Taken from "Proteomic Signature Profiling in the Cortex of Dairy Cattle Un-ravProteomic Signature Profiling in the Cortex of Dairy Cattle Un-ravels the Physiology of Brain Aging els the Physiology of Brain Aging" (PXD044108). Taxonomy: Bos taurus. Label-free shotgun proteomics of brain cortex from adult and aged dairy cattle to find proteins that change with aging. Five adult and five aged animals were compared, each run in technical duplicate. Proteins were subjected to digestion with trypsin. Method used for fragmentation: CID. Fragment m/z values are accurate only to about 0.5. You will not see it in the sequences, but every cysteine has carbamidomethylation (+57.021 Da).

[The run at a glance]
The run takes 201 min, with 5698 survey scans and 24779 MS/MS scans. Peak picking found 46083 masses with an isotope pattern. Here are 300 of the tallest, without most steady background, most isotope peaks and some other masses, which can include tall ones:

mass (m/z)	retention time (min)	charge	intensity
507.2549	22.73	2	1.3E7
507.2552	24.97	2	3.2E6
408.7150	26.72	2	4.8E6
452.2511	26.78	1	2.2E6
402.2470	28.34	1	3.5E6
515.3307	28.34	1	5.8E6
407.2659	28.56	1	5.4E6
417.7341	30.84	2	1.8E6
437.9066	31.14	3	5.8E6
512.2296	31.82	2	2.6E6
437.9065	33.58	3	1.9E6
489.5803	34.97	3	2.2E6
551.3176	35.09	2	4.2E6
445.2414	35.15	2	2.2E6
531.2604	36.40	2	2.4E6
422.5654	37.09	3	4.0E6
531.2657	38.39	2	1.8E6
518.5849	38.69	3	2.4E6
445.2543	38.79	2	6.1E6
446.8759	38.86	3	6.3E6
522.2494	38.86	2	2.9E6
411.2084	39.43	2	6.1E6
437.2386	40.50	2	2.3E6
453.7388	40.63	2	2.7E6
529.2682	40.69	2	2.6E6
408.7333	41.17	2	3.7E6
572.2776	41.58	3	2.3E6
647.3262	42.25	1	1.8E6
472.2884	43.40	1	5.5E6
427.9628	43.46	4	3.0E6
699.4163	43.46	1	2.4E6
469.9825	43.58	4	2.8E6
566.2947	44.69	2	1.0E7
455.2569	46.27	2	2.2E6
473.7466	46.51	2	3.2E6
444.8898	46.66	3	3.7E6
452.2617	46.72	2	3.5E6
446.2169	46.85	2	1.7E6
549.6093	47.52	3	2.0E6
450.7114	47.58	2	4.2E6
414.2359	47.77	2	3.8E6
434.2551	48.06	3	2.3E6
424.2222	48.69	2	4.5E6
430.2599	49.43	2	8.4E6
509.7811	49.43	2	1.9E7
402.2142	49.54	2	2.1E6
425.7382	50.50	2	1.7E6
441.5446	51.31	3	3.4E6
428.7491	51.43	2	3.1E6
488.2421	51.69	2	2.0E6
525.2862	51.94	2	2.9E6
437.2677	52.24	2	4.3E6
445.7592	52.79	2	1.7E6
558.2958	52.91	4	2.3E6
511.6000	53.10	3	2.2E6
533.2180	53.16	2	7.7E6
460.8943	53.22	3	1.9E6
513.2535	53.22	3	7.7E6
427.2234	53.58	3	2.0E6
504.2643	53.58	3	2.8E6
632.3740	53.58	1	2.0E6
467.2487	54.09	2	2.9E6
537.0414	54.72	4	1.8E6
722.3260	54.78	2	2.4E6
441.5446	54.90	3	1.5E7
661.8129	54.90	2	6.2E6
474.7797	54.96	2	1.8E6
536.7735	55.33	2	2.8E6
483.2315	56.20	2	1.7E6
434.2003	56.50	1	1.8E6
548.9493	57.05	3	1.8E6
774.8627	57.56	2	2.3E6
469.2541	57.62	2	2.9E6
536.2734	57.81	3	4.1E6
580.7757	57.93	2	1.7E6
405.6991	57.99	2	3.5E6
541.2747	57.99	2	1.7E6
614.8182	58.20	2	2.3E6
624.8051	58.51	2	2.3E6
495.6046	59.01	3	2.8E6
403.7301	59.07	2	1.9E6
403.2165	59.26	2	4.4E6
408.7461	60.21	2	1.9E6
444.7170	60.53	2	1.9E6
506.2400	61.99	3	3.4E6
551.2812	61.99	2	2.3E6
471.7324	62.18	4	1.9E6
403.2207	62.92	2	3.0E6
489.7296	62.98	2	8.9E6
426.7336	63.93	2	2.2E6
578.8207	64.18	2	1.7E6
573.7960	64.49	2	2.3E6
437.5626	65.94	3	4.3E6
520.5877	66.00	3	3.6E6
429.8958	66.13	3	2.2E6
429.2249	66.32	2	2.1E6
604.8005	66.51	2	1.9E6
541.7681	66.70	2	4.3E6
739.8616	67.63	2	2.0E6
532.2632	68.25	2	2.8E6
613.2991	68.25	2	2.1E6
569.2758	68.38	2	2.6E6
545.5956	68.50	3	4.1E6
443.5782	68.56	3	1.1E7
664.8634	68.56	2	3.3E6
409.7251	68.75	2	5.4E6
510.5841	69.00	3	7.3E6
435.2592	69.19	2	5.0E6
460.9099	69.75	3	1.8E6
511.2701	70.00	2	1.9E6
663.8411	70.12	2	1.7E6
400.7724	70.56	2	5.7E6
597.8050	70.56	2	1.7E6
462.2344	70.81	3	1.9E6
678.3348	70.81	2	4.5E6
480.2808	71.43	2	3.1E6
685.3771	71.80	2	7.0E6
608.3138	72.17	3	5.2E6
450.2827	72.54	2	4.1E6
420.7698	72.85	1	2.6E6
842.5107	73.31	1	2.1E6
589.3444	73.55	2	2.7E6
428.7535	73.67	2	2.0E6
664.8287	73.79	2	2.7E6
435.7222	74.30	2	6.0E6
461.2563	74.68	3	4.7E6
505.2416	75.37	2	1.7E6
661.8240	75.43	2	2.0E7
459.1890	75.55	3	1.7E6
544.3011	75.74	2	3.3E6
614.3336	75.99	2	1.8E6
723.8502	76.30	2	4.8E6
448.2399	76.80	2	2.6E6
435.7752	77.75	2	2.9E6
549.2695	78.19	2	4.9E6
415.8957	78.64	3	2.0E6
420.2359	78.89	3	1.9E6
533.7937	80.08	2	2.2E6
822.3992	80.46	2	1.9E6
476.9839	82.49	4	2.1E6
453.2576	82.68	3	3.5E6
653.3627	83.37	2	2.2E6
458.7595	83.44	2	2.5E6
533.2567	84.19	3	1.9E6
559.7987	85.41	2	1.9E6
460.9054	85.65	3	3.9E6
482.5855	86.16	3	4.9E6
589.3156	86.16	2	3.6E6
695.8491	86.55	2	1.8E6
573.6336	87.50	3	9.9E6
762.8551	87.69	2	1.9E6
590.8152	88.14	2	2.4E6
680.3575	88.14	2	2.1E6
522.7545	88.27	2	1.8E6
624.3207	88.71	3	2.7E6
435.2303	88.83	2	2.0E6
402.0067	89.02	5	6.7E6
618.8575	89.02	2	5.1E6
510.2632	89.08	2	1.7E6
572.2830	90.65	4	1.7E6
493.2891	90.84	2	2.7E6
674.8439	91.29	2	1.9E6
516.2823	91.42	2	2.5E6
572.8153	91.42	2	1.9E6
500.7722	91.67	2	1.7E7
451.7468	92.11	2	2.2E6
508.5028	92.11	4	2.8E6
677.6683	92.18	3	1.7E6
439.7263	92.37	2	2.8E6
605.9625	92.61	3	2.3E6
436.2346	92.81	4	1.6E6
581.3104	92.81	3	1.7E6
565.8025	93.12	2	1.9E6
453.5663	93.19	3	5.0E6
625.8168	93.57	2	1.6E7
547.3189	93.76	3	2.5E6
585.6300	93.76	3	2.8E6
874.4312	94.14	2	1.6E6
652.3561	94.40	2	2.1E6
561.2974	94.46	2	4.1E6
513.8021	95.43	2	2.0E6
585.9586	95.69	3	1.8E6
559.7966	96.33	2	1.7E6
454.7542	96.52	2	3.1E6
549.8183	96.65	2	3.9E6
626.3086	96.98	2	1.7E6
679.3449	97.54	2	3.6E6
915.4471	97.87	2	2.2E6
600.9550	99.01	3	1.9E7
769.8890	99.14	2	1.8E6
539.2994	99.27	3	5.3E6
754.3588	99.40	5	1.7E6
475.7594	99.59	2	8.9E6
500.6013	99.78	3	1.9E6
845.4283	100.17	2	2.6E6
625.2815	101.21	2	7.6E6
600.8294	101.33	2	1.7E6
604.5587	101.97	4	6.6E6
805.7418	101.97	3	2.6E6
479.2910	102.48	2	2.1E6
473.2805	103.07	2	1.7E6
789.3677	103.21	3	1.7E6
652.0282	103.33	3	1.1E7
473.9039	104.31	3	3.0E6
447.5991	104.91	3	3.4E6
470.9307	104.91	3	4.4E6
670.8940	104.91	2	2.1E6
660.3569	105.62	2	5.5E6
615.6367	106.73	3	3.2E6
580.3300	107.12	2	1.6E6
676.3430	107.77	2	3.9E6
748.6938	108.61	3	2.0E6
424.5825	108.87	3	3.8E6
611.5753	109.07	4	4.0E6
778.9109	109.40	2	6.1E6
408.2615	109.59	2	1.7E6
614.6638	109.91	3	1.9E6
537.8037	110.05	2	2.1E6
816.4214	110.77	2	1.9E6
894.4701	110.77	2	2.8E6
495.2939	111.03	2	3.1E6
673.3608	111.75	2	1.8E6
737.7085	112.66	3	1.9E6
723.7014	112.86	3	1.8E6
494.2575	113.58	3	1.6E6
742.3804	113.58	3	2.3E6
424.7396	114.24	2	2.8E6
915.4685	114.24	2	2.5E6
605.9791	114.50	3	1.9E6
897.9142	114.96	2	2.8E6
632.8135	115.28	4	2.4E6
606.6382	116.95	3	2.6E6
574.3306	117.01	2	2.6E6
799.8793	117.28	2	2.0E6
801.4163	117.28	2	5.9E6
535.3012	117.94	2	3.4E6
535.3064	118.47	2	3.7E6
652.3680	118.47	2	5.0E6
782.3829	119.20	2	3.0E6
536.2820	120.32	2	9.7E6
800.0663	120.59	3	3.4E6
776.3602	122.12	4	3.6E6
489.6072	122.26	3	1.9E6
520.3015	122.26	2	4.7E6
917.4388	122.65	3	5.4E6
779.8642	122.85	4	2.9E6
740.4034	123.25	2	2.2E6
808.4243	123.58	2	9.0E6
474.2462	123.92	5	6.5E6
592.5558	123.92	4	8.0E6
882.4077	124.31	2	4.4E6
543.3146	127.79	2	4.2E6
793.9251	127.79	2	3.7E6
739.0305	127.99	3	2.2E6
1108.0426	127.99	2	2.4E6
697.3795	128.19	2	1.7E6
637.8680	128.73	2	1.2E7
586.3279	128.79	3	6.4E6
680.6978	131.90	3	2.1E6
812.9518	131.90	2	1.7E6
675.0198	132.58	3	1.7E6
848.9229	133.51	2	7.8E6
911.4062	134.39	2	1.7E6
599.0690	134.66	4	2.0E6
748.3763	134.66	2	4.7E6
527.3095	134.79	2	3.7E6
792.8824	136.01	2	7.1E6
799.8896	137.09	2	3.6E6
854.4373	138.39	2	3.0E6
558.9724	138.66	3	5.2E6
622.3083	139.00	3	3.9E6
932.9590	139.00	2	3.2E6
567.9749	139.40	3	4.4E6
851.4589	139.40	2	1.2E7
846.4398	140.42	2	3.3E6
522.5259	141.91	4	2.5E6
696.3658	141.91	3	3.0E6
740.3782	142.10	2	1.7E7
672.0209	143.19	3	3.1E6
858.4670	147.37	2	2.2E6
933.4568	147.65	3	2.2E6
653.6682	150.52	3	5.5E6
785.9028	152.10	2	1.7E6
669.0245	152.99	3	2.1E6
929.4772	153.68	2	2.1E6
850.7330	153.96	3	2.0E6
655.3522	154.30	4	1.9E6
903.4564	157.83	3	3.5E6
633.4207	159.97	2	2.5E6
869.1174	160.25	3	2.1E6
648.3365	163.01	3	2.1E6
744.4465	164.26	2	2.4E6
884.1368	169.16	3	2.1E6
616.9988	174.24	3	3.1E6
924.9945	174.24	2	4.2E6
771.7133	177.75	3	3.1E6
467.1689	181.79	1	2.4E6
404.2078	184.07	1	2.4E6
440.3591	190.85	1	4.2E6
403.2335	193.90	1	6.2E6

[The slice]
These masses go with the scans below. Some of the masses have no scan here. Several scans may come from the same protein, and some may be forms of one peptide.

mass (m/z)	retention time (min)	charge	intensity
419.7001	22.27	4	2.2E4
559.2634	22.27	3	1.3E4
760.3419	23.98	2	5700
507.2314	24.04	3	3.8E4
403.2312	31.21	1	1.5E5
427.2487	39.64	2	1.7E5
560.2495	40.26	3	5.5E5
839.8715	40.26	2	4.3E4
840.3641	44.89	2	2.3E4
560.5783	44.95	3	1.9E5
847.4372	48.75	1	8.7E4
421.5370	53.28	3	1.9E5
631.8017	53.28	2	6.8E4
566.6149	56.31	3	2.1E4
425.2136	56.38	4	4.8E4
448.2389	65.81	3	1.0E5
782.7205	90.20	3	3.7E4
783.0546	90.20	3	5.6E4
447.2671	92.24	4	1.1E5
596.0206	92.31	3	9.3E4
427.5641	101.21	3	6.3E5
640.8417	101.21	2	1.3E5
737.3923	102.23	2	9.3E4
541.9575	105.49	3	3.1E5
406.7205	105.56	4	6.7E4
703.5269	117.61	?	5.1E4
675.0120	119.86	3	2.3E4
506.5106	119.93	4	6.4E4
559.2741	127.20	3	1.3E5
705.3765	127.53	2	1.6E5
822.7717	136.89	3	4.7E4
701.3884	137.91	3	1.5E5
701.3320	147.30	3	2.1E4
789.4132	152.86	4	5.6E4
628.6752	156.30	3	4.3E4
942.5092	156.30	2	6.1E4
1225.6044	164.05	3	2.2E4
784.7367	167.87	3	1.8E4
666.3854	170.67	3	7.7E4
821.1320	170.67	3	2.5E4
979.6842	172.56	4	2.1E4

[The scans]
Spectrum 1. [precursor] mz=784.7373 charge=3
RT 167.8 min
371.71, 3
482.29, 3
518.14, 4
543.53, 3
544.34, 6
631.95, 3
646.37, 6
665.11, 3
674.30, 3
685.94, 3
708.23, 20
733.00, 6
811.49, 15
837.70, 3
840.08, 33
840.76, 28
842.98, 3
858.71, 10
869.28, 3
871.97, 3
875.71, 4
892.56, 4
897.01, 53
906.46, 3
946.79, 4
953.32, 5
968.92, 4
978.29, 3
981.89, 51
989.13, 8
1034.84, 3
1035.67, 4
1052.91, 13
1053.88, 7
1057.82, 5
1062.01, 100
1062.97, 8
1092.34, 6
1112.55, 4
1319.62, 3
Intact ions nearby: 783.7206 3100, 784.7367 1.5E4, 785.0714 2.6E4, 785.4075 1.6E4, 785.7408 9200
Peak identities:
1062.01 → y18++
981.89 → y17++
840.08 → y14++
708.23 → y18+++
811.49 → y13++
1052.91 → y18-H2O++ or y18-NH3++
953.32 → y16++
482.29 → y4-H2O
906.46 → y7
631.95 → y10++
674.30 → b6
Best candidate: TECGLLGFVLDLKQDYEPVR [90%]
Source protein: Calcium-transporting ATPase (ATP2B2, A0AAA9TEJ1)

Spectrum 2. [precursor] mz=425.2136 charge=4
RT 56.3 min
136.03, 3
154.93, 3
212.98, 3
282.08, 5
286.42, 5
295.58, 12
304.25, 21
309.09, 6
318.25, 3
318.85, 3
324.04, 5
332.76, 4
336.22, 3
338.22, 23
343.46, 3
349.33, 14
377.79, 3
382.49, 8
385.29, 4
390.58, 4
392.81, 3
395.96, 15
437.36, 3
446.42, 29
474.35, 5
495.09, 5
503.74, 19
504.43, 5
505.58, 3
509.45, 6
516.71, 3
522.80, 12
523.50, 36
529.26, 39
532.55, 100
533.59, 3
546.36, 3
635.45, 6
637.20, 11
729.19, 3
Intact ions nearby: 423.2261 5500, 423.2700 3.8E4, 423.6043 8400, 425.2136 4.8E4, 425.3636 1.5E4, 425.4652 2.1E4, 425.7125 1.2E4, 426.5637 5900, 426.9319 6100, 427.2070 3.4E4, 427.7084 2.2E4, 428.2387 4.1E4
Peak identities:
532.55 → y9++
529.26 → y13+++
446.42 → y7++
338.22 → y5++
395.96 → y6++ or b7-NH3++
349.33 → y9-H2O+++
635.45 → b5
136.03 → immonium Y
Best candidate: IKETYGDTDAICRR [99%]
Source protein: Calcium-transporting ATPase (ATP2B2, A0AAA9TEJ1)

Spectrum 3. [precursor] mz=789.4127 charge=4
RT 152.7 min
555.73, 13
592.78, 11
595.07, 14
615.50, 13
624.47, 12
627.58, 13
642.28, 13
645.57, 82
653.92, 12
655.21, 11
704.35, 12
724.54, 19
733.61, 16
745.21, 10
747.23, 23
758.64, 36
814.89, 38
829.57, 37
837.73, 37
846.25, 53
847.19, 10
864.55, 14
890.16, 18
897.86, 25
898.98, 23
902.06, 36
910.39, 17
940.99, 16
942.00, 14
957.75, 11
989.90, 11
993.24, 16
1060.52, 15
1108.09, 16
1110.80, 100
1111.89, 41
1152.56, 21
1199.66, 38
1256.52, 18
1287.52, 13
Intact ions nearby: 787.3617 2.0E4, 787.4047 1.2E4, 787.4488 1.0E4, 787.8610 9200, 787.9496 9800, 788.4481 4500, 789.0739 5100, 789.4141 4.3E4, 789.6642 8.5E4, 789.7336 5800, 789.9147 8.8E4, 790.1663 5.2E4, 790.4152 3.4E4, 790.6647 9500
Peak identities:
1110.80 → y10
645.57 → y5
846.25 → y15++
1111.89 → y10 iso1
814.89 → y22+++
829.57 → y7
837.73 → b23+++ or b15-H2O++
758.64 → y6
897.86 → y24+++
1152.56 → b10
910.39 → y16++
940.99 → y25+++
624.47 → y11++
989.90 → y26+++
Best candidate: TSFETFPDKVAIQLNDTHPALAIPELMR [90%]
Source protein: Glycogen phosphorylase, brain form (PYGB, Q3B7M9)

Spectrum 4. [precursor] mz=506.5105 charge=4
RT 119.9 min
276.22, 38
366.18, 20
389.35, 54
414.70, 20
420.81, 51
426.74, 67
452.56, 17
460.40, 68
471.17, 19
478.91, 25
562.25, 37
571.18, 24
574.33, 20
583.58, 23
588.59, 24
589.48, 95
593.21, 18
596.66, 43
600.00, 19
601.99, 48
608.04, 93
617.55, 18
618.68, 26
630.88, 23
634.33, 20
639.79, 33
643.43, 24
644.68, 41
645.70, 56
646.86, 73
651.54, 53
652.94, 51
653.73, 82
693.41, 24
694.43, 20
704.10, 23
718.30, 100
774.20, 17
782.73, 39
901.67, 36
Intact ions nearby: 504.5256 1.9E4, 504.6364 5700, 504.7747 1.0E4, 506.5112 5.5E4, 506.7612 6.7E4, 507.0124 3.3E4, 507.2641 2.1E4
Peak identities:
718.30 → b12++ or y6
589.48 → y5
608.04 → y15+++
653.73 → b11++
646.86 → y11++
460.40 → y4
389.35 → y3
651.54 → y16+++
782.73 → b13++
276.22 → y2
562.25 → y9++
618.68 → y10++
583.58 → b15+++
704.10 → y12++
366.18 → b6++
Best candidate: AMREENGLKYIEEAIEK [99%]
Source protein: Glutamine synthetase (GLUL, P15103)

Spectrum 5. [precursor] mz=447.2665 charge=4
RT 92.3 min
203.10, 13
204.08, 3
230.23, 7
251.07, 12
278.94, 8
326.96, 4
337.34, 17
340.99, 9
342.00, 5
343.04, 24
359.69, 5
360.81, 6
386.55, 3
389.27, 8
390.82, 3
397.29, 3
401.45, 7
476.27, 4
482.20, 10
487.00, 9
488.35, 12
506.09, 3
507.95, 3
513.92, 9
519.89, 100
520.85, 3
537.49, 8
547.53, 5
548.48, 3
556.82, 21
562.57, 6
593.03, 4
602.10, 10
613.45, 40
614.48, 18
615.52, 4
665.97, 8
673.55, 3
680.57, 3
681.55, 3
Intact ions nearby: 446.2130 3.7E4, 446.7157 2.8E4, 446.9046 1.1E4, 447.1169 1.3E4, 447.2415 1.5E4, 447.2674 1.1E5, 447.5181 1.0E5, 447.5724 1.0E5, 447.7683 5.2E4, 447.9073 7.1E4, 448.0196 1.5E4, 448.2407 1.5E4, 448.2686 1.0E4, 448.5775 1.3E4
Peak identities:
519.89 → y14+++
343.04 → b3
337.34 → y6++
488.35 → y4
482.20 → y13+++
602.10 → y11++
487.00 → y9++
537.49 → y10++
389.27 → y3
665.97 → y12++
230.23 → b2
673.55 → y6
Best candidate: TQLLKETIGEGKVTLR [99%]
Source protein: Myelin-oligodendrocyte glycoprotein (MOG, P55803)

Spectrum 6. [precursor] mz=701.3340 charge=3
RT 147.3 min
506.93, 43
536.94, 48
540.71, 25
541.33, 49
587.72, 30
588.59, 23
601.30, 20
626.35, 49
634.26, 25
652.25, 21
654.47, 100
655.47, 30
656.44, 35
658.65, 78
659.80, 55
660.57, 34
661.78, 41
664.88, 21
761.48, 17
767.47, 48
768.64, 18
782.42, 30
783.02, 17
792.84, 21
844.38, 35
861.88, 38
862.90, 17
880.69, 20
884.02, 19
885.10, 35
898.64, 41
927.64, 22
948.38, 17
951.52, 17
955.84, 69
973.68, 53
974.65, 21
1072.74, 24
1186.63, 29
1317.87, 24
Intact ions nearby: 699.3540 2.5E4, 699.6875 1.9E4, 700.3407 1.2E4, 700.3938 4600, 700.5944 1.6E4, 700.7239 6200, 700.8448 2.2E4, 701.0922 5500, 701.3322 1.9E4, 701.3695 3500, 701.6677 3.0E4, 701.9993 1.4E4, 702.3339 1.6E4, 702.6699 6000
Peak identities:
654.47 → y5
658.65 → y16+++
541.33 → y4
626.35 → y15+++
767.47 → y6
536.94 → b9-H2O++
506.93 → y8++
898.64 → y7
655.47 → y5 iso1
587.72 → y14+++
1186.63 → b10-H2O
768.64 → y6 iso1
Best candidate: EPDCFKDVVNMLLNHDR [90%]
Source protein: Glycogen phosphorylase, brain form (PYGB, Q3B7M9)

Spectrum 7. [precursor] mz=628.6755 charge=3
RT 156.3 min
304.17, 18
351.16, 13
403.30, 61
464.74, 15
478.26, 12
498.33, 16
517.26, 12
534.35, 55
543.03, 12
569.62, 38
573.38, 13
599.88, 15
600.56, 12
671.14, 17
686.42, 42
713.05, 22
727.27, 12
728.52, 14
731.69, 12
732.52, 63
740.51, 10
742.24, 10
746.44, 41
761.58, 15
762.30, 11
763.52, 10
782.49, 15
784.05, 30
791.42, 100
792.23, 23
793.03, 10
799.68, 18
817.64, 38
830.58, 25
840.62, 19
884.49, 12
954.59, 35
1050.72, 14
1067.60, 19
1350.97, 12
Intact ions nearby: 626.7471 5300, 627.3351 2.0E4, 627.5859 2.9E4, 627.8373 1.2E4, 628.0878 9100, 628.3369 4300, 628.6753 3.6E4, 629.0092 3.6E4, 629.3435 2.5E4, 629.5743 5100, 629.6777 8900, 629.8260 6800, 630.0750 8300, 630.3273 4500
Peak identities:
791.42 → b14++
732.52 → b13-H2O++
403.30 → y3
534.35 → b9++
686.42 → b5
746.44 → y6
817.64 → y7
569.62 → b10++
954.59 → b8
784.05 → y14-H2O++
1067.60 → b9
840.62 → y15-H2O++
304.17 → y2
498.33 → y4-H2O
599.88 → y11++
543.03 → y10++
Best candidate: WLLLCNPGLAETIVER [99%]
Source protein: Glycogen phosphorylase, brain form (PYGB, Q3B7M9)

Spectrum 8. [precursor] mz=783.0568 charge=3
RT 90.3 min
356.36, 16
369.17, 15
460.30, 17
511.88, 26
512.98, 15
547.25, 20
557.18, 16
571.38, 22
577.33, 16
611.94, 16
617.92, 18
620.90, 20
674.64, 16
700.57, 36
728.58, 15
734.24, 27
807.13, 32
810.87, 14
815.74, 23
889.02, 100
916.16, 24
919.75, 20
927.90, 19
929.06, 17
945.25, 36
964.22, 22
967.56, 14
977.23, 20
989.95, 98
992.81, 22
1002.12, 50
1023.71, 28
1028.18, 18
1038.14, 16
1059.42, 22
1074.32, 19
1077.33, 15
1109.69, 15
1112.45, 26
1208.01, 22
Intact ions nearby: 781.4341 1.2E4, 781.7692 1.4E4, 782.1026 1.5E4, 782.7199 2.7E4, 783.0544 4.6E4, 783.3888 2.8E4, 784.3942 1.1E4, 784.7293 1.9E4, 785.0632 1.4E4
Peak identities:
989.95 → b19++
945.25 → y18++
807.13 → y16++
734.24 → b6
1112.45 → y11
571.38 → b5
977.23 → b9
620.90 → y12++
617.92 → b11++
1038.14 → b20++
557.18 → y11++
611.94 → y12-H2O++
369.17 → y3
Best candidate: LCALLYGDAEKPAESSGSQPPR selected as M+1 [85%]
Source protein: Glutamate decarboxylase 2 (GAD2, F1N6X2)

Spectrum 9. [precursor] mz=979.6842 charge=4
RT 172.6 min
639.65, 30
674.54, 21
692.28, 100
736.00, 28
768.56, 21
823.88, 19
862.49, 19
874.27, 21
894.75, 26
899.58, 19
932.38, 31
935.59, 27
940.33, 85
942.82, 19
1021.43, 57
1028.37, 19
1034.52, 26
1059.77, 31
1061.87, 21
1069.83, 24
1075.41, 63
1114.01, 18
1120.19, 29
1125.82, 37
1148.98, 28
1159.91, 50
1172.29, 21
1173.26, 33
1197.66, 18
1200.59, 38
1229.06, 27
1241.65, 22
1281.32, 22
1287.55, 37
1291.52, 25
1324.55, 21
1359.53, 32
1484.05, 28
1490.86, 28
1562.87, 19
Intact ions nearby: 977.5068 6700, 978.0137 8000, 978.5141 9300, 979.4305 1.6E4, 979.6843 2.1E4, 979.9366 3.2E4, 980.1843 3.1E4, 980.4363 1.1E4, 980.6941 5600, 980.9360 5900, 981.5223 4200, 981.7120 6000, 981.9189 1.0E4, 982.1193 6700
Peak identities:
692.28 → y6
1075.41 → y19++
1021.43 → b17++
1125.82 → y20++
1359.53 → b24++
1120.19 → b19-H2O++
1490.86 → b12
894.75 → y16++
1241.65 → y23++
1562.87 → b27++
Best candidate: CIEELPEWNFDGSSTFQSEGSNSDMYLVPAAMFR selected as M+1 [35%]; alternatively CIEELPEWN(+0.98)FDGSSTFQSEGSNSDMYLVPAAMFR [20%]
The extra dalton could be deamidation or an isotope peak.
Source protein: Glutamine synthetase (GLUL, P15103), if the peptide is right

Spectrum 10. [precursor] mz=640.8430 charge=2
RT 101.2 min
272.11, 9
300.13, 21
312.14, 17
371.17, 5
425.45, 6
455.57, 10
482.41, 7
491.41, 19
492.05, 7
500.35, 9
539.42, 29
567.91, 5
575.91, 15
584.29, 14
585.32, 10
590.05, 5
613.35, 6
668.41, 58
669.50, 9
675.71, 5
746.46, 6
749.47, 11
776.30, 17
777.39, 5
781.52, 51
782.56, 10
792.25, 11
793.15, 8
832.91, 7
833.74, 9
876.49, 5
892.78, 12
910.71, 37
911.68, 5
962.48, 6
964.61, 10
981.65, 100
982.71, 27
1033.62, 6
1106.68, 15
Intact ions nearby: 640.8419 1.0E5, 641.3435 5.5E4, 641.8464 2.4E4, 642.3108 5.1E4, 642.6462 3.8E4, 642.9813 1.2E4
Peak identities:
981.65 → y8
668.41 → y5
781.52 → y6
910.71 → y7
539.42 → y4
982.71 → y8 iso1
300.13 → b2
491.41 → y8++
312.14 → y2
1106.68 → b9
782.56 → y6 iso1
964.61 → y8-NH3
500.35 → b4
669.50 → y5 iso1
482.41 → b4-H2O
425.45 → y3
613.35 → b5
911.68 → y7 iso1
371.17 → b3
Best candidate: LWAEIENLHR [99%]
Source protein: Myelin-oligodendrocyte glycoprotein (MOG, P55803)

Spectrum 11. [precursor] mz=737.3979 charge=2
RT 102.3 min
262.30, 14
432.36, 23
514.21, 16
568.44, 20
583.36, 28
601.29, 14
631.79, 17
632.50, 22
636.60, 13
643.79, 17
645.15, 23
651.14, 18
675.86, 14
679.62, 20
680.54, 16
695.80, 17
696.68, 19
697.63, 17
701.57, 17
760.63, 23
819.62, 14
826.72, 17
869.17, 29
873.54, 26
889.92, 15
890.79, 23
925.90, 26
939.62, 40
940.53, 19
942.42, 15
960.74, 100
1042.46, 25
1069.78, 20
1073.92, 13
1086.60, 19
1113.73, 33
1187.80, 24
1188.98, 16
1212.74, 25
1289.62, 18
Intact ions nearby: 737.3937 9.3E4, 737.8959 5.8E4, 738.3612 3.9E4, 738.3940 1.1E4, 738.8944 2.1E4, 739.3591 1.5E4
Peak identities:
960.74 → y9
1113.73 → b11
583.36 → b6-H2O
873.54 → y8
1212.74 → b12
1042.46 → b10
432.36 → y4
760.63 → y7
632.50 → y6
1289.62 → y12
514.21 → b5
262.30 → y2
601.29 → b6
1073.92 → y10
Best candidate: ALTDLSLQEAAVDK [99%]
Source protein: Ermin (ERMN, Q3ZBR9)

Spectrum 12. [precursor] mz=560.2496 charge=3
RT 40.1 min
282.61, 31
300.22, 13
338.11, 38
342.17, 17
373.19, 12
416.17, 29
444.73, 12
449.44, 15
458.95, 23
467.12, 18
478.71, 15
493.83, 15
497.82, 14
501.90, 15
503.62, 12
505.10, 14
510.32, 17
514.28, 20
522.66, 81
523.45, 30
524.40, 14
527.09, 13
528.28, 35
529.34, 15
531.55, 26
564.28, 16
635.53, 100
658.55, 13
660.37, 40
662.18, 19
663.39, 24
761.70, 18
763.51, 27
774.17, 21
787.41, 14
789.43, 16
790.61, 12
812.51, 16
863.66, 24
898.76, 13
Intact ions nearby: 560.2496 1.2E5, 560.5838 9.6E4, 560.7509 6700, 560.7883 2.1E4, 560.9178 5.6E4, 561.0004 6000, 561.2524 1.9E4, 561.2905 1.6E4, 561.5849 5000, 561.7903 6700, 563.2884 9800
Peak identities:
635.53 → y5
522.66 → b9++ or y13+++
338.11 → y2
282.61 → y4++
763.51 → y6
458.95 → b8++
467.12 → y3
564.28 → y4
787.41 → b7
300.22 → b3
Best candidate: NGKDQDEEQAPEYR [99%]
Source protein: Myelin-oligodendrocyte glycoprotein (MOG, P55803)

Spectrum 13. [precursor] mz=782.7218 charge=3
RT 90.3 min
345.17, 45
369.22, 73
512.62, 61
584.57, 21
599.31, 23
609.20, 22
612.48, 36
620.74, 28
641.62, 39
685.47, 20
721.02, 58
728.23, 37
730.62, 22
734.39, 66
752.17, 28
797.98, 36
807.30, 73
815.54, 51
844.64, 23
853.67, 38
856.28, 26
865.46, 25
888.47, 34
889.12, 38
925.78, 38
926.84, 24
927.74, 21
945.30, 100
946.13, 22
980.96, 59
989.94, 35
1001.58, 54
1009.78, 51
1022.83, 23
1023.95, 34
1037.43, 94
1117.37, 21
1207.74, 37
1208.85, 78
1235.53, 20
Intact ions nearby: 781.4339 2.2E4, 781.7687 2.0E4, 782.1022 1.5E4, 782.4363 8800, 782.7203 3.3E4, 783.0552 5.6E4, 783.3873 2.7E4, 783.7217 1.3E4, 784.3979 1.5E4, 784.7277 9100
Peak identities:
945.30 → y18++
1037.43 → y20++
807.30 → y16++
369.22 → y3
734.39 → b6
721.02 → y14++
1001.58 → y19++
815.54 → y8
345.17 → b3
641.62 → y6
925.78 → b18++
853.67 → b16++
728.23 → y7
989.94 → b19++
888.47 → y17++
620.74 → y12++
844.64 → b16-H2O++
609.20 → b11-H2O++ or b11-NH3++
584.57 → y5
1117.37 → y21++
685.47 → y13++
Best candidate: LCALLYGDAEKPAESSGSQPPR [99%]
Source protein: Glutamate decarboxylase 2 (GAD2, F1N6X2)

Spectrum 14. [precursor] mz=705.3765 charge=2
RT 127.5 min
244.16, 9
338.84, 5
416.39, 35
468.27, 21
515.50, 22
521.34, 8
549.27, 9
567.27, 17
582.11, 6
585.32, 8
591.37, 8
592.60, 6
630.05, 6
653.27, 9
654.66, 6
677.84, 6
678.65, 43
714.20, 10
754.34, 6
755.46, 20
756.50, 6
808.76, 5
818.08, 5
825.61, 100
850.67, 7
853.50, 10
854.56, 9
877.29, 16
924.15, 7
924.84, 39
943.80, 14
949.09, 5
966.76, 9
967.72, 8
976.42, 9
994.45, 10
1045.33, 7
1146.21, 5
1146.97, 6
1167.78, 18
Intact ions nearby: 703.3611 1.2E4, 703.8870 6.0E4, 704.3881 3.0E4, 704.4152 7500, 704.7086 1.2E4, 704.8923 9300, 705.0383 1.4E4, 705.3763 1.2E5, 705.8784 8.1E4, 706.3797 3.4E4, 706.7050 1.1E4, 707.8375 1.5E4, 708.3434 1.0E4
Peak identities:
825.61 → y7
678.65 → y6
924.84 → y8
416.39 → y4
515.50 → y5
468.27 → b5-H2O
1167.78 → y11
567.27 → b6-H2O
994.45 → b9
976.42 → b9-H2O
585.32 → b6
808.76 → y7-NH3
Best candidate: ELGGEVFYVGLAR [99%]
Source protein: Neurocan core protein (NCAN, F1N2Y8)

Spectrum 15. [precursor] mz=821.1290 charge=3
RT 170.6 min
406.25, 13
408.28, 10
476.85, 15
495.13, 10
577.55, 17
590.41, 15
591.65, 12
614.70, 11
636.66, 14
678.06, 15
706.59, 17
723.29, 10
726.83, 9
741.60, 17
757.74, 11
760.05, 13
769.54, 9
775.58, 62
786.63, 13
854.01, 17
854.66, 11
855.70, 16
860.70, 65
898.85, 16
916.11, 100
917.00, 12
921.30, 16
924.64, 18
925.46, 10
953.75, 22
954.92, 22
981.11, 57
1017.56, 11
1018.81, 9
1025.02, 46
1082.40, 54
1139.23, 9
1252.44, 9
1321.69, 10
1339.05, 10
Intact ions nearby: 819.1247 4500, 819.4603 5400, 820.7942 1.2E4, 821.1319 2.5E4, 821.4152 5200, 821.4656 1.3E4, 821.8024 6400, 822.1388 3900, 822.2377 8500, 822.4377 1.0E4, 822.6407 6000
Peak identities:
860.70 → y16++
775.58 → y14++
981.11 → y18++
1082.40 → y20++
1025.02 → y19++
953.75 → y8
924.64 → y17++
741.60 → b7
577.55 → y10++
590.41 → y5
854.66 → b8
726.83 → y13++
Best candidate: ALLDSLQLGPDALTVHLINEVTK selected as M+1 [85%]
Source protein: Neutral alpha-glucosidase AB (GANAB, F1N6Y1)

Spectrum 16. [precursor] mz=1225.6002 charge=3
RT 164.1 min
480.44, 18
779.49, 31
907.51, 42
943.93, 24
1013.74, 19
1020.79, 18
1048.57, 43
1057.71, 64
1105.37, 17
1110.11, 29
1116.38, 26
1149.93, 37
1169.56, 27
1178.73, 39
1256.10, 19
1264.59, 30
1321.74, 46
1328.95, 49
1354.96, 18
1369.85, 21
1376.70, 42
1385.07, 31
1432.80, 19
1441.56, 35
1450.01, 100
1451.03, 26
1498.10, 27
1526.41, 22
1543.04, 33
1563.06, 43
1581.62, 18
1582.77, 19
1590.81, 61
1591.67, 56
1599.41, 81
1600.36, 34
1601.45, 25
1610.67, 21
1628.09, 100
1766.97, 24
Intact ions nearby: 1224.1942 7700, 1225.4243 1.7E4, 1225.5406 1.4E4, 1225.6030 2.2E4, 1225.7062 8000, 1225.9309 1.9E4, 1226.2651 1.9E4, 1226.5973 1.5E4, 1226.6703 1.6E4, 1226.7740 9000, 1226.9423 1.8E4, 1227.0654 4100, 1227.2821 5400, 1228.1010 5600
Peak identities:
1450.01 → y12
1321.74 → y11
1563.06 → y13
907.51 → y7
1149.93 → y9
1385.07 → b24++
1451.03 → y12 iso1
1432.80 → y12-NH3
1020.79 → y8
Best candidate: ISEQPLEEREDEELENTALQATEIEWLGFQK [60%]
Source protein: Ermin (ERMN, Q3ZBR9), if the peptide is right

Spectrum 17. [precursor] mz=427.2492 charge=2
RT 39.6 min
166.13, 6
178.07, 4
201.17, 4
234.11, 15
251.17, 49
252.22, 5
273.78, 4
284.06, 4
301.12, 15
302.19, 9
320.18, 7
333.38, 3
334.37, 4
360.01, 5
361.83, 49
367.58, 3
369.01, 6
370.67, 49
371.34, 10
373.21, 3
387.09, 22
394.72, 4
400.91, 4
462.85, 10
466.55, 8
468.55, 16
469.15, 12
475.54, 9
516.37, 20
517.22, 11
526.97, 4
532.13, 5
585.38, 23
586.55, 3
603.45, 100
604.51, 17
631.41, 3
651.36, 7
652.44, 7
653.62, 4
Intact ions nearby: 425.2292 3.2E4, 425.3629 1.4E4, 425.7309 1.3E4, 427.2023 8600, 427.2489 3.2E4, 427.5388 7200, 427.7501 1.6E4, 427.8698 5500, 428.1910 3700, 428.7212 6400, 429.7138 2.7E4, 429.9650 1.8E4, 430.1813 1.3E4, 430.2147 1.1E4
Peak identities:
603.45 → y5
370.67 → y6++
361.83 → y6-H2O++
251.17 → b2
585.38 → y5-H2O
387.09 → y3
516.37 → y4
604.51 → y5 iso1
234.11 → b4++ or b2-NH3
320.18 → b3-H2O
586.55 → y5-H2O iso1
Best candidate: IHSEIVR [99%]
Source protein: Glycogen phosphorylase, brain form (PYGB, Q3B7M9)

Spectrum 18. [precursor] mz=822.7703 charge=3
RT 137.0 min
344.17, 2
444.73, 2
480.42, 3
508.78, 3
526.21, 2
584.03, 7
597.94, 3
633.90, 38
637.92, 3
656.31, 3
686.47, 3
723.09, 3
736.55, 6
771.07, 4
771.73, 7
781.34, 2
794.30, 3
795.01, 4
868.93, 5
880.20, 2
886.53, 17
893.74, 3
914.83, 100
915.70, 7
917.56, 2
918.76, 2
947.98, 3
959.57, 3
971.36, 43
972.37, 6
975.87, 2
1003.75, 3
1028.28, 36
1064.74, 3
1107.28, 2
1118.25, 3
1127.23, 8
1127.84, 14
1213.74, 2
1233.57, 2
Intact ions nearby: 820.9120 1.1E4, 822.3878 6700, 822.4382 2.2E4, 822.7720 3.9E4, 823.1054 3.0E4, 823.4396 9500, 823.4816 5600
Peak identities:
914.83 → y15++
971.36 → y16++
633.90 → y10++
1028.28 → y17++
886.53 → y14++
1127.84 → y19++
686.47 → y5
959.57 → b17++
Best candidate: VLAQLLGMVCDVR(+0.98)PQVHPNYR [45%]; alternatively VLAQLLGMVCDVRPQ(+0.98)VHPNYR [15%]
Too few site-determining ions to place the modification firmly.
Source protein: V-type proton ATPase subunit G 2 (ATP6V1G2, Q0VCV6), if the peptide is right

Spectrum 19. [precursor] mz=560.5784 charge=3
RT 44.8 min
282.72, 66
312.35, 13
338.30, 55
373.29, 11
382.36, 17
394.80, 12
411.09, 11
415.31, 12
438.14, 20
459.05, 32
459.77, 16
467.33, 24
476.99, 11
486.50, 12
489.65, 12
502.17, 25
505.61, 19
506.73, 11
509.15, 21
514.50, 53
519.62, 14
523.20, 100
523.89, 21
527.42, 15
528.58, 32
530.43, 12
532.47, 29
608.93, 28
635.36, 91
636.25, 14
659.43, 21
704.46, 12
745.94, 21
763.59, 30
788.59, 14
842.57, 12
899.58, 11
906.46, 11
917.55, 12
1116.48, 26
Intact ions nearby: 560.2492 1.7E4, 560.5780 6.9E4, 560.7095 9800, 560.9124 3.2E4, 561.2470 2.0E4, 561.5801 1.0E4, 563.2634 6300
Compared with scan 12, this peptide measures about 0.99 Da heavier. Shared peaks include that scan's b8++, y2, y3, y4++, y5 and y6.
Peak identities:
523.20 → b9++
635.36 → y5
282.72 → y4++
338.30 → y2
514.50 → b9-H2O++
459.05 → b8++
763.59 → y6
1116.48 → b10
467.33 → y3
659.43 → b6
382.36 → y6++
788.59 → b7
636.25 → y5 iso1
917.55 → b8
394.80 → b7++
Best candidate: N(+0.98)GKDQDEEQAPEYR [85%]; alternatively NGKDQ(+0.98)DEEQAPEYR [10%]
Too few site-determining ions to place the modification firmly.
Source protein: Myelin-oligodendrocyte glycoprotein (MOG, P55803)

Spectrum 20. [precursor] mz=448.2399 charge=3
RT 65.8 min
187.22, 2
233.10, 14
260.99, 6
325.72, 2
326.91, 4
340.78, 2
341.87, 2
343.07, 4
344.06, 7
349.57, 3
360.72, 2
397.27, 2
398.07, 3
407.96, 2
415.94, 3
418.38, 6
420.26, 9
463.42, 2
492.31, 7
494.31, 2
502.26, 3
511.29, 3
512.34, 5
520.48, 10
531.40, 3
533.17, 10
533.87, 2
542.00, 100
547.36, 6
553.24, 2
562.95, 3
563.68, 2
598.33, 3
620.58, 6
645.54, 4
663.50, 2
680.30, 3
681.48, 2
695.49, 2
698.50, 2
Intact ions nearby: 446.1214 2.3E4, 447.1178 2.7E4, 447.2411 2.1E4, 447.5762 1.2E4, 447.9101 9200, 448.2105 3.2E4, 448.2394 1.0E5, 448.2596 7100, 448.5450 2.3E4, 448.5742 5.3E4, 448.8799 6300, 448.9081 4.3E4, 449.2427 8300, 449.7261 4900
Peak identities:
542.00 → b10++
533.17 → b10-H2O++
418.38 → y4
680.30 → y6
340.78 → y6++
463.42 → b8++
Best candidate: EGYNKAVYTGIK [65%]
Source protein: Polysaccharide biosynthesis domain containing 1 (PBDC1, F1MV85), if the peptide is right

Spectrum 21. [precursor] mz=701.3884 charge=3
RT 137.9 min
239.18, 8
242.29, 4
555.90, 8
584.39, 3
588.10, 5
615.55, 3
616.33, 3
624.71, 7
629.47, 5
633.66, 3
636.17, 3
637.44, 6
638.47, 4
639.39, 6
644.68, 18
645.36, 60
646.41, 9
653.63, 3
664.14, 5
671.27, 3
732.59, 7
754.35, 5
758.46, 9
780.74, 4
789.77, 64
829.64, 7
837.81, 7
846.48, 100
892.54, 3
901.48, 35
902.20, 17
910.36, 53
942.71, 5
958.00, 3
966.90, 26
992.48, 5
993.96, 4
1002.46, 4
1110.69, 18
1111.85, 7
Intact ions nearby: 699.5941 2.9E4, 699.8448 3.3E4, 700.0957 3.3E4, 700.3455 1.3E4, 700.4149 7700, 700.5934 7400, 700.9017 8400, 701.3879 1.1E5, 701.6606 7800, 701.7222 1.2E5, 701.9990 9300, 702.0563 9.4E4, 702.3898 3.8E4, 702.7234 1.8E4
Against scan 3, the neutral mass is about 1052.48 Da lighter. The peaks in common include scan 3's y5, y6, y10 and y16++.
Peak identities:
789.77 → y14++
645.36 → y5
910.36 → y16++
966.90 → y17++
644.68 → y17+++
1110.69 → y10
646.41 → y5 iso1
758.46 → y6
555.90 → y10++
1111.85 → y10 iso1
732.59 → y13++
637.44 → b12++
639.39 → b6
942.71 → y8
992.48 → b9
754.35 → b7
Best candidate: VAIQLNDTHPALAIPELMR [99%]
Source protein: Glycogen phosphorylase, brain form (PYGB, Q3B7M9)

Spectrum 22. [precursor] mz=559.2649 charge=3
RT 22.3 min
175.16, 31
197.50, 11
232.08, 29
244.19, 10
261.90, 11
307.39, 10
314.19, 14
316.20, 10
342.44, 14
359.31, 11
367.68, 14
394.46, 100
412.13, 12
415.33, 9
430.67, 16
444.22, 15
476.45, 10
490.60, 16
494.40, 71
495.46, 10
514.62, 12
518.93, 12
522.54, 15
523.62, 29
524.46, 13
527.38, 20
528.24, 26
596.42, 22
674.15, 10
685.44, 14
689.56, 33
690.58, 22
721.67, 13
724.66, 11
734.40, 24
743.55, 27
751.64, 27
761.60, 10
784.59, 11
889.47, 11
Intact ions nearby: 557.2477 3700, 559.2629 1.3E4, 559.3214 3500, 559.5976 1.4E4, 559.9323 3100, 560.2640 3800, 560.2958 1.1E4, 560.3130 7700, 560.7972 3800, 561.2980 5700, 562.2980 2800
Peak identities:
394.46 → y7++
494.40 → y9++
689.56 → b7
175.16 → y1 or b2
232.08 → b3
751.64 → y14++ or b15++
596.42 → y5-NH3
314.19 → y2-NH3
889.47 → b9
307.39 → y5++
Best candidate: SSGGREDAESSGPQRR [90%]
Source protein: Jupiter microtubule associated homolog 1 (JPT1, Q3T0T5)

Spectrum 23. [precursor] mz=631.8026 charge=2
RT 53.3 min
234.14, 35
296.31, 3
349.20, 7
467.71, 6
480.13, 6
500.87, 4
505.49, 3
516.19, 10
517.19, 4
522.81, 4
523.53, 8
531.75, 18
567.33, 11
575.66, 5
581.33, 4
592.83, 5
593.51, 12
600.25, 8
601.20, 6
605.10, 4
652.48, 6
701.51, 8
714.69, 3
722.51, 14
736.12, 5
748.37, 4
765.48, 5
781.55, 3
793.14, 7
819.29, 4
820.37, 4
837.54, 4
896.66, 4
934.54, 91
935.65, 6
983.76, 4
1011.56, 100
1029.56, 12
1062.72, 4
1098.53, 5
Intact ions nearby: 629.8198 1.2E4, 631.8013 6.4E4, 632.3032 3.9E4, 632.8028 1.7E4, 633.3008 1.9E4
Peak identities:
1011.56 → b9-H2O
934.54 → y8
234.14 → y2
531.75 → y9++
722.51 → y6
593.51 → y5
1029.56 → b9
567.33 → y10++
349.20 → y3
467.71 → y8++
935.65 → y8 iso1
652.48 → b6-H2O
480.13 → y4
765.48 → b7-H2O
1098.53 → b10-H2O
837.54 → y7
896.66 → b8-H2O
1062.72 → y9
Best candidate: EAKPDELMDSK [90%]; alternatively EAKPEDLMDSK [5%]
More than one sequence is compatible with the scan.
Source protein: Vesicle-associated membrane protein-associated protein A (VAPA, Q0VCY1)

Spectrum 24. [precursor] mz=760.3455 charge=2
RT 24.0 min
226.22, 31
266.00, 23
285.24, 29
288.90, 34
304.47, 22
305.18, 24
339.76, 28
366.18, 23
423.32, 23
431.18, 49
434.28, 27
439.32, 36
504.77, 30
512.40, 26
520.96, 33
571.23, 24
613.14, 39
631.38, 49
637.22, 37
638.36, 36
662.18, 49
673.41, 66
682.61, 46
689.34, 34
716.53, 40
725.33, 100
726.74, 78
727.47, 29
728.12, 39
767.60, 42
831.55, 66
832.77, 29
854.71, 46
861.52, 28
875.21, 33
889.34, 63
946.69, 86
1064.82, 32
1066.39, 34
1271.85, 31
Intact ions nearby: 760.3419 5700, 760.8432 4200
Peak identities:
946.69 → y9
673.41 → y13++ or b14++
831.55 → y8
889.34 → b9
631.38 → y6
439.32 → y4-H2O
689.34 → b7
285.24 → y2-H2O
861.52 → a9
Best candidate: SSGGREDAESSGPQR [90%]
Source protein: Jupiter microtubule associated homolog 1 (JPT1, Q3T0T5)

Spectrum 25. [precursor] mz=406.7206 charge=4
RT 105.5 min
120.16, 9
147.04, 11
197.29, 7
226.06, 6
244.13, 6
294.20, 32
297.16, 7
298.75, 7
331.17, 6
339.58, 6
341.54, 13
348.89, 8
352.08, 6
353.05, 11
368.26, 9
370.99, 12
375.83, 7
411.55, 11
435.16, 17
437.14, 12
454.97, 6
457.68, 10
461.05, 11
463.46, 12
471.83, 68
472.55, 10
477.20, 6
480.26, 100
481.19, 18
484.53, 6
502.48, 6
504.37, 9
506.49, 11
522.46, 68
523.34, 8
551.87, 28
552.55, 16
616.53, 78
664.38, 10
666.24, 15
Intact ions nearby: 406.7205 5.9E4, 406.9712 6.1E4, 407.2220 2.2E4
Peak identities:
616.53 → b10++
471.83 → b8++
522.46 → y4
294.20 → y2
551.87 → b9++
666.24 → b11++
411.55 → b10+++
147.04 → y1
664.38 → y5-H2O
120.16 → immonium F
504.37 → y4-H2O
348.89 → b6++
523.34 → y4 iso1
197.29 → y3++
226.06 → b2-H2O
244.13 → b2
Best candidate: KDPNKLVFCEVFK [99%]
Source protein: Glutamine synthetase (GLUL, P15103)

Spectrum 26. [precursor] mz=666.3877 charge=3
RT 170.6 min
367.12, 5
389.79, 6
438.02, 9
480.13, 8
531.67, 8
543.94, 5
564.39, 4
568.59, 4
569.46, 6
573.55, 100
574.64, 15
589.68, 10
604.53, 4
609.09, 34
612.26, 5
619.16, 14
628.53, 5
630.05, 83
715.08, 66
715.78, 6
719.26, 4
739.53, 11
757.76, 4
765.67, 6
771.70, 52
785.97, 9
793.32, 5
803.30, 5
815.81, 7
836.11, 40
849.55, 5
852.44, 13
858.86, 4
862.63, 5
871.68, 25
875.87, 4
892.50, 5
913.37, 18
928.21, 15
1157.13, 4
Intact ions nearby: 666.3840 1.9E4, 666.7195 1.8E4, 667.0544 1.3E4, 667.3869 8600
Peak identities:
573.55 → y9++
630.05 → y10++
715.08 → y12++
771.70 → y13++
836.11 → y14++
871.68 → y15++ or y7-NH3
928.21 → y16++
619.16 → y16+++
852.44 → b9
739.53 → b8
569.46 → b6
862.63 → y15-H2O++
628.53 → y5
564.39 → y9-H2O++
Best candidate: AALAELVALPCLFSLRPR [90%]
Source protein: Neurocan core protein (NCAN, F1N2Y8)

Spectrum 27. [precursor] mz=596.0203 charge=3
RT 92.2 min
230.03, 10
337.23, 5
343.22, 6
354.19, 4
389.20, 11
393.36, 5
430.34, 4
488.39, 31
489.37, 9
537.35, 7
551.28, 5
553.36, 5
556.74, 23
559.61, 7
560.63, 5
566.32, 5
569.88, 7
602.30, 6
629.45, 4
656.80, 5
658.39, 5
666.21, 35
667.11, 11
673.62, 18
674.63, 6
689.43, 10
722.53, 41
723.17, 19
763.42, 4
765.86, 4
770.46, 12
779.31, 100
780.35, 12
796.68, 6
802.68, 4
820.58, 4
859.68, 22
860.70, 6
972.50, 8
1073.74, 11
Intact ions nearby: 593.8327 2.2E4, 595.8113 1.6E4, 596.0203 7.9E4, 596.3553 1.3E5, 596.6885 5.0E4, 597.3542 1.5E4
Same neutral mass as scan 5, in a different charge state and at about the same time. The peaks in common include scan 5's b2, b3, y3, y4, y6, y6++, y10++ and y12++.
Peak identities:
779.31 → y14++
722.53 → y13++
666.21 → y12++
488.39 → y4
859.68 → y8
673.62 → y6
770.46 → y14-NH3++ or y14-H2O++
389.20 → y3
1073.74 → y10
230.03 → b2
489.37 → y4 iso1
972.50 → y9
537.35 → y10++
860.70 → y8 iso1
674.63 → y6 iso1
343.22 → b3
566.32 → b5-H2O
337.23 → y6++
430.34 → y8++
802.68 → y7
Best candidate: TQLLKETIGEGKVTLR [99%]
Source protein: Myelin-oligodendrocyte glycoprotein (MOG, P55803)

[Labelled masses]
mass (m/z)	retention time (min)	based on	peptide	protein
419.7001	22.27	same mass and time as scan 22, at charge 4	SSGGREDAESSGPQRR	JPT1
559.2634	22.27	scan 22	SSGGREDAESSGPQRR	JPT1
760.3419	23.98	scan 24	SSGGREDAESSGPQR	JPT1
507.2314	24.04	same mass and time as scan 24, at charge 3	SSGGREDAESSGPQR	JPT1
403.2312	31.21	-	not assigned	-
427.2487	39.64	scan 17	IHSEIVR	PYGB
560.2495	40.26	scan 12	NGKDQDEEQAPEYR	MOG
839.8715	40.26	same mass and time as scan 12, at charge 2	NGKDQDEEQAPEYR	MOG
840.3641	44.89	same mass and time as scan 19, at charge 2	N(+0.98)GKDQDEEQAPEYR (site uncertain)	MOG
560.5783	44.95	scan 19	N(+0.98)GKDQDEEQAPEYR (site uncertain)	MOG
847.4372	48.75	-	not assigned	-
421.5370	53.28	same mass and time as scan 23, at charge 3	EAKPDELMDSK	VAPA
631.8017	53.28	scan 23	EAKPDELMDSK	VAPA
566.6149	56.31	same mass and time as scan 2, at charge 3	IKETYGDTDAICRR	ATP2B2
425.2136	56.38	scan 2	IKETYGDTDAICRR	ATP2B2
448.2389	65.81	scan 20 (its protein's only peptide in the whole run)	EGYNKAVYTGIK (uncertain)	PBDC1, if the peptide is right (rests on one peptide)
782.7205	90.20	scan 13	LCALLYGDAEKPAESSGSQPPR	GAD2
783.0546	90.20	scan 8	LCALLYGDAEKPAESSGSQPPR selected as M+1	GAD2
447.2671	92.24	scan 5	TQLLKETIGEGKVTLR	MOG
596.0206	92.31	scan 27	TQLLKETIGEGKVTLR	MOG
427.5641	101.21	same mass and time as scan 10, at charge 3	LWAEIENLHR	MOG
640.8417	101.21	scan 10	LWAEIENLHR	MOG
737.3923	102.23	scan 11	ALTDLSLQEAAVDK	ERMN
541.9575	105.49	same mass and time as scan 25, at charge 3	KDPNKLVFCEVFK	GLUL
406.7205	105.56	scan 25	KDPNKLVFCEVFK	GLUL
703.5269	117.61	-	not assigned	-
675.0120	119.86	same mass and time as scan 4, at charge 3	AMREENGLKYIEEAIEK	GLUL
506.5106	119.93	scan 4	AMREENGLKYIEEAIEK	GLUL
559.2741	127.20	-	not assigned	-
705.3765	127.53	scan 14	ELGGEVFYVGLAR	NCAN
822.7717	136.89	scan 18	VLAQLLGMVCDVR(+0.98)PQVHPNYR (only a guess)	ATP6V1G2, if the peptide is right
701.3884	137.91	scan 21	VAIQLNDTHPALAIPELMR	PYGB
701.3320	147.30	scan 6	EPDCFKDVVNMLLNHDR	PYGB
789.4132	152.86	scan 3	TSFETFPDKVAIQLNDTHPALAIPELMR	PYGB
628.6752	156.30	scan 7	WLLLCNPGLAETIVER	PYGB
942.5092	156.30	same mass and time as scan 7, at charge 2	WLLLCNPGLAETIVER	PYGB
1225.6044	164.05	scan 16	ISEQPLEEREDEELENTALQATEIEWLGFQK (uncertain)	ERMN, if the peptide is right
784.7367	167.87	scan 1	TECGLLGFVLDLKQDYEPVR	ATP2B2
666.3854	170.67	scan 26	AALAELVALPCLFSLRPR	NCAN
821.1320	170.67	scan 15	ALLDSLQLGPDALTVHLINEVTK selected as M+1	GANAB
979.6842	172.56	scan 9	CIEELPEWNFDGSSTFQSEGSNSDMYLVPAAMFR selected as M+1 (only a guess)	GLUL, if the peptide is right

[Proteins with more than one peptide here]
- Scans 1 and 2: 2 peptides of Calcium-transporting ATPase (ATP2B2, A0AAA9TEJ1). These scans cover residues 46-59 and 569-588 of its 1243 residues.
- Scans 3, 6, 7, 17 and 21: 5 peptides of Glycogen phosphorylase, brain form (PYGB, Q3B7M9). These scans cover residues 325-352, 459-465, 492-507 and 755-771 of its 843 residues.
- Scans 4 and 25: 2 peptides of Glutamine synthetase (GLUL, P15103). These scans cover residues 91-103 and 260-276 of its 373 residues. Scan 9 may belong here too.
- Scans 5, 10, 12, 19 and 27: 3 peptides of Myelin-oligodendrocyte glycoprotein (MOG, P55803). These scans cover residues 81-94, 97-112 and 185-194 of its 246 residues.
- Scans 14 and 26: 2 peptides of Neurocan core protein (NCAN, F1N2Y8). These scans cover residues 52-69 and 260-272 of its 1347 residues.
- Scans 22 and 24: 2 peptides of Jupiter microtubule associated homolog 1 (JPT1, Q3T0T5). These scans cover residues 70-85 of its 154 residues.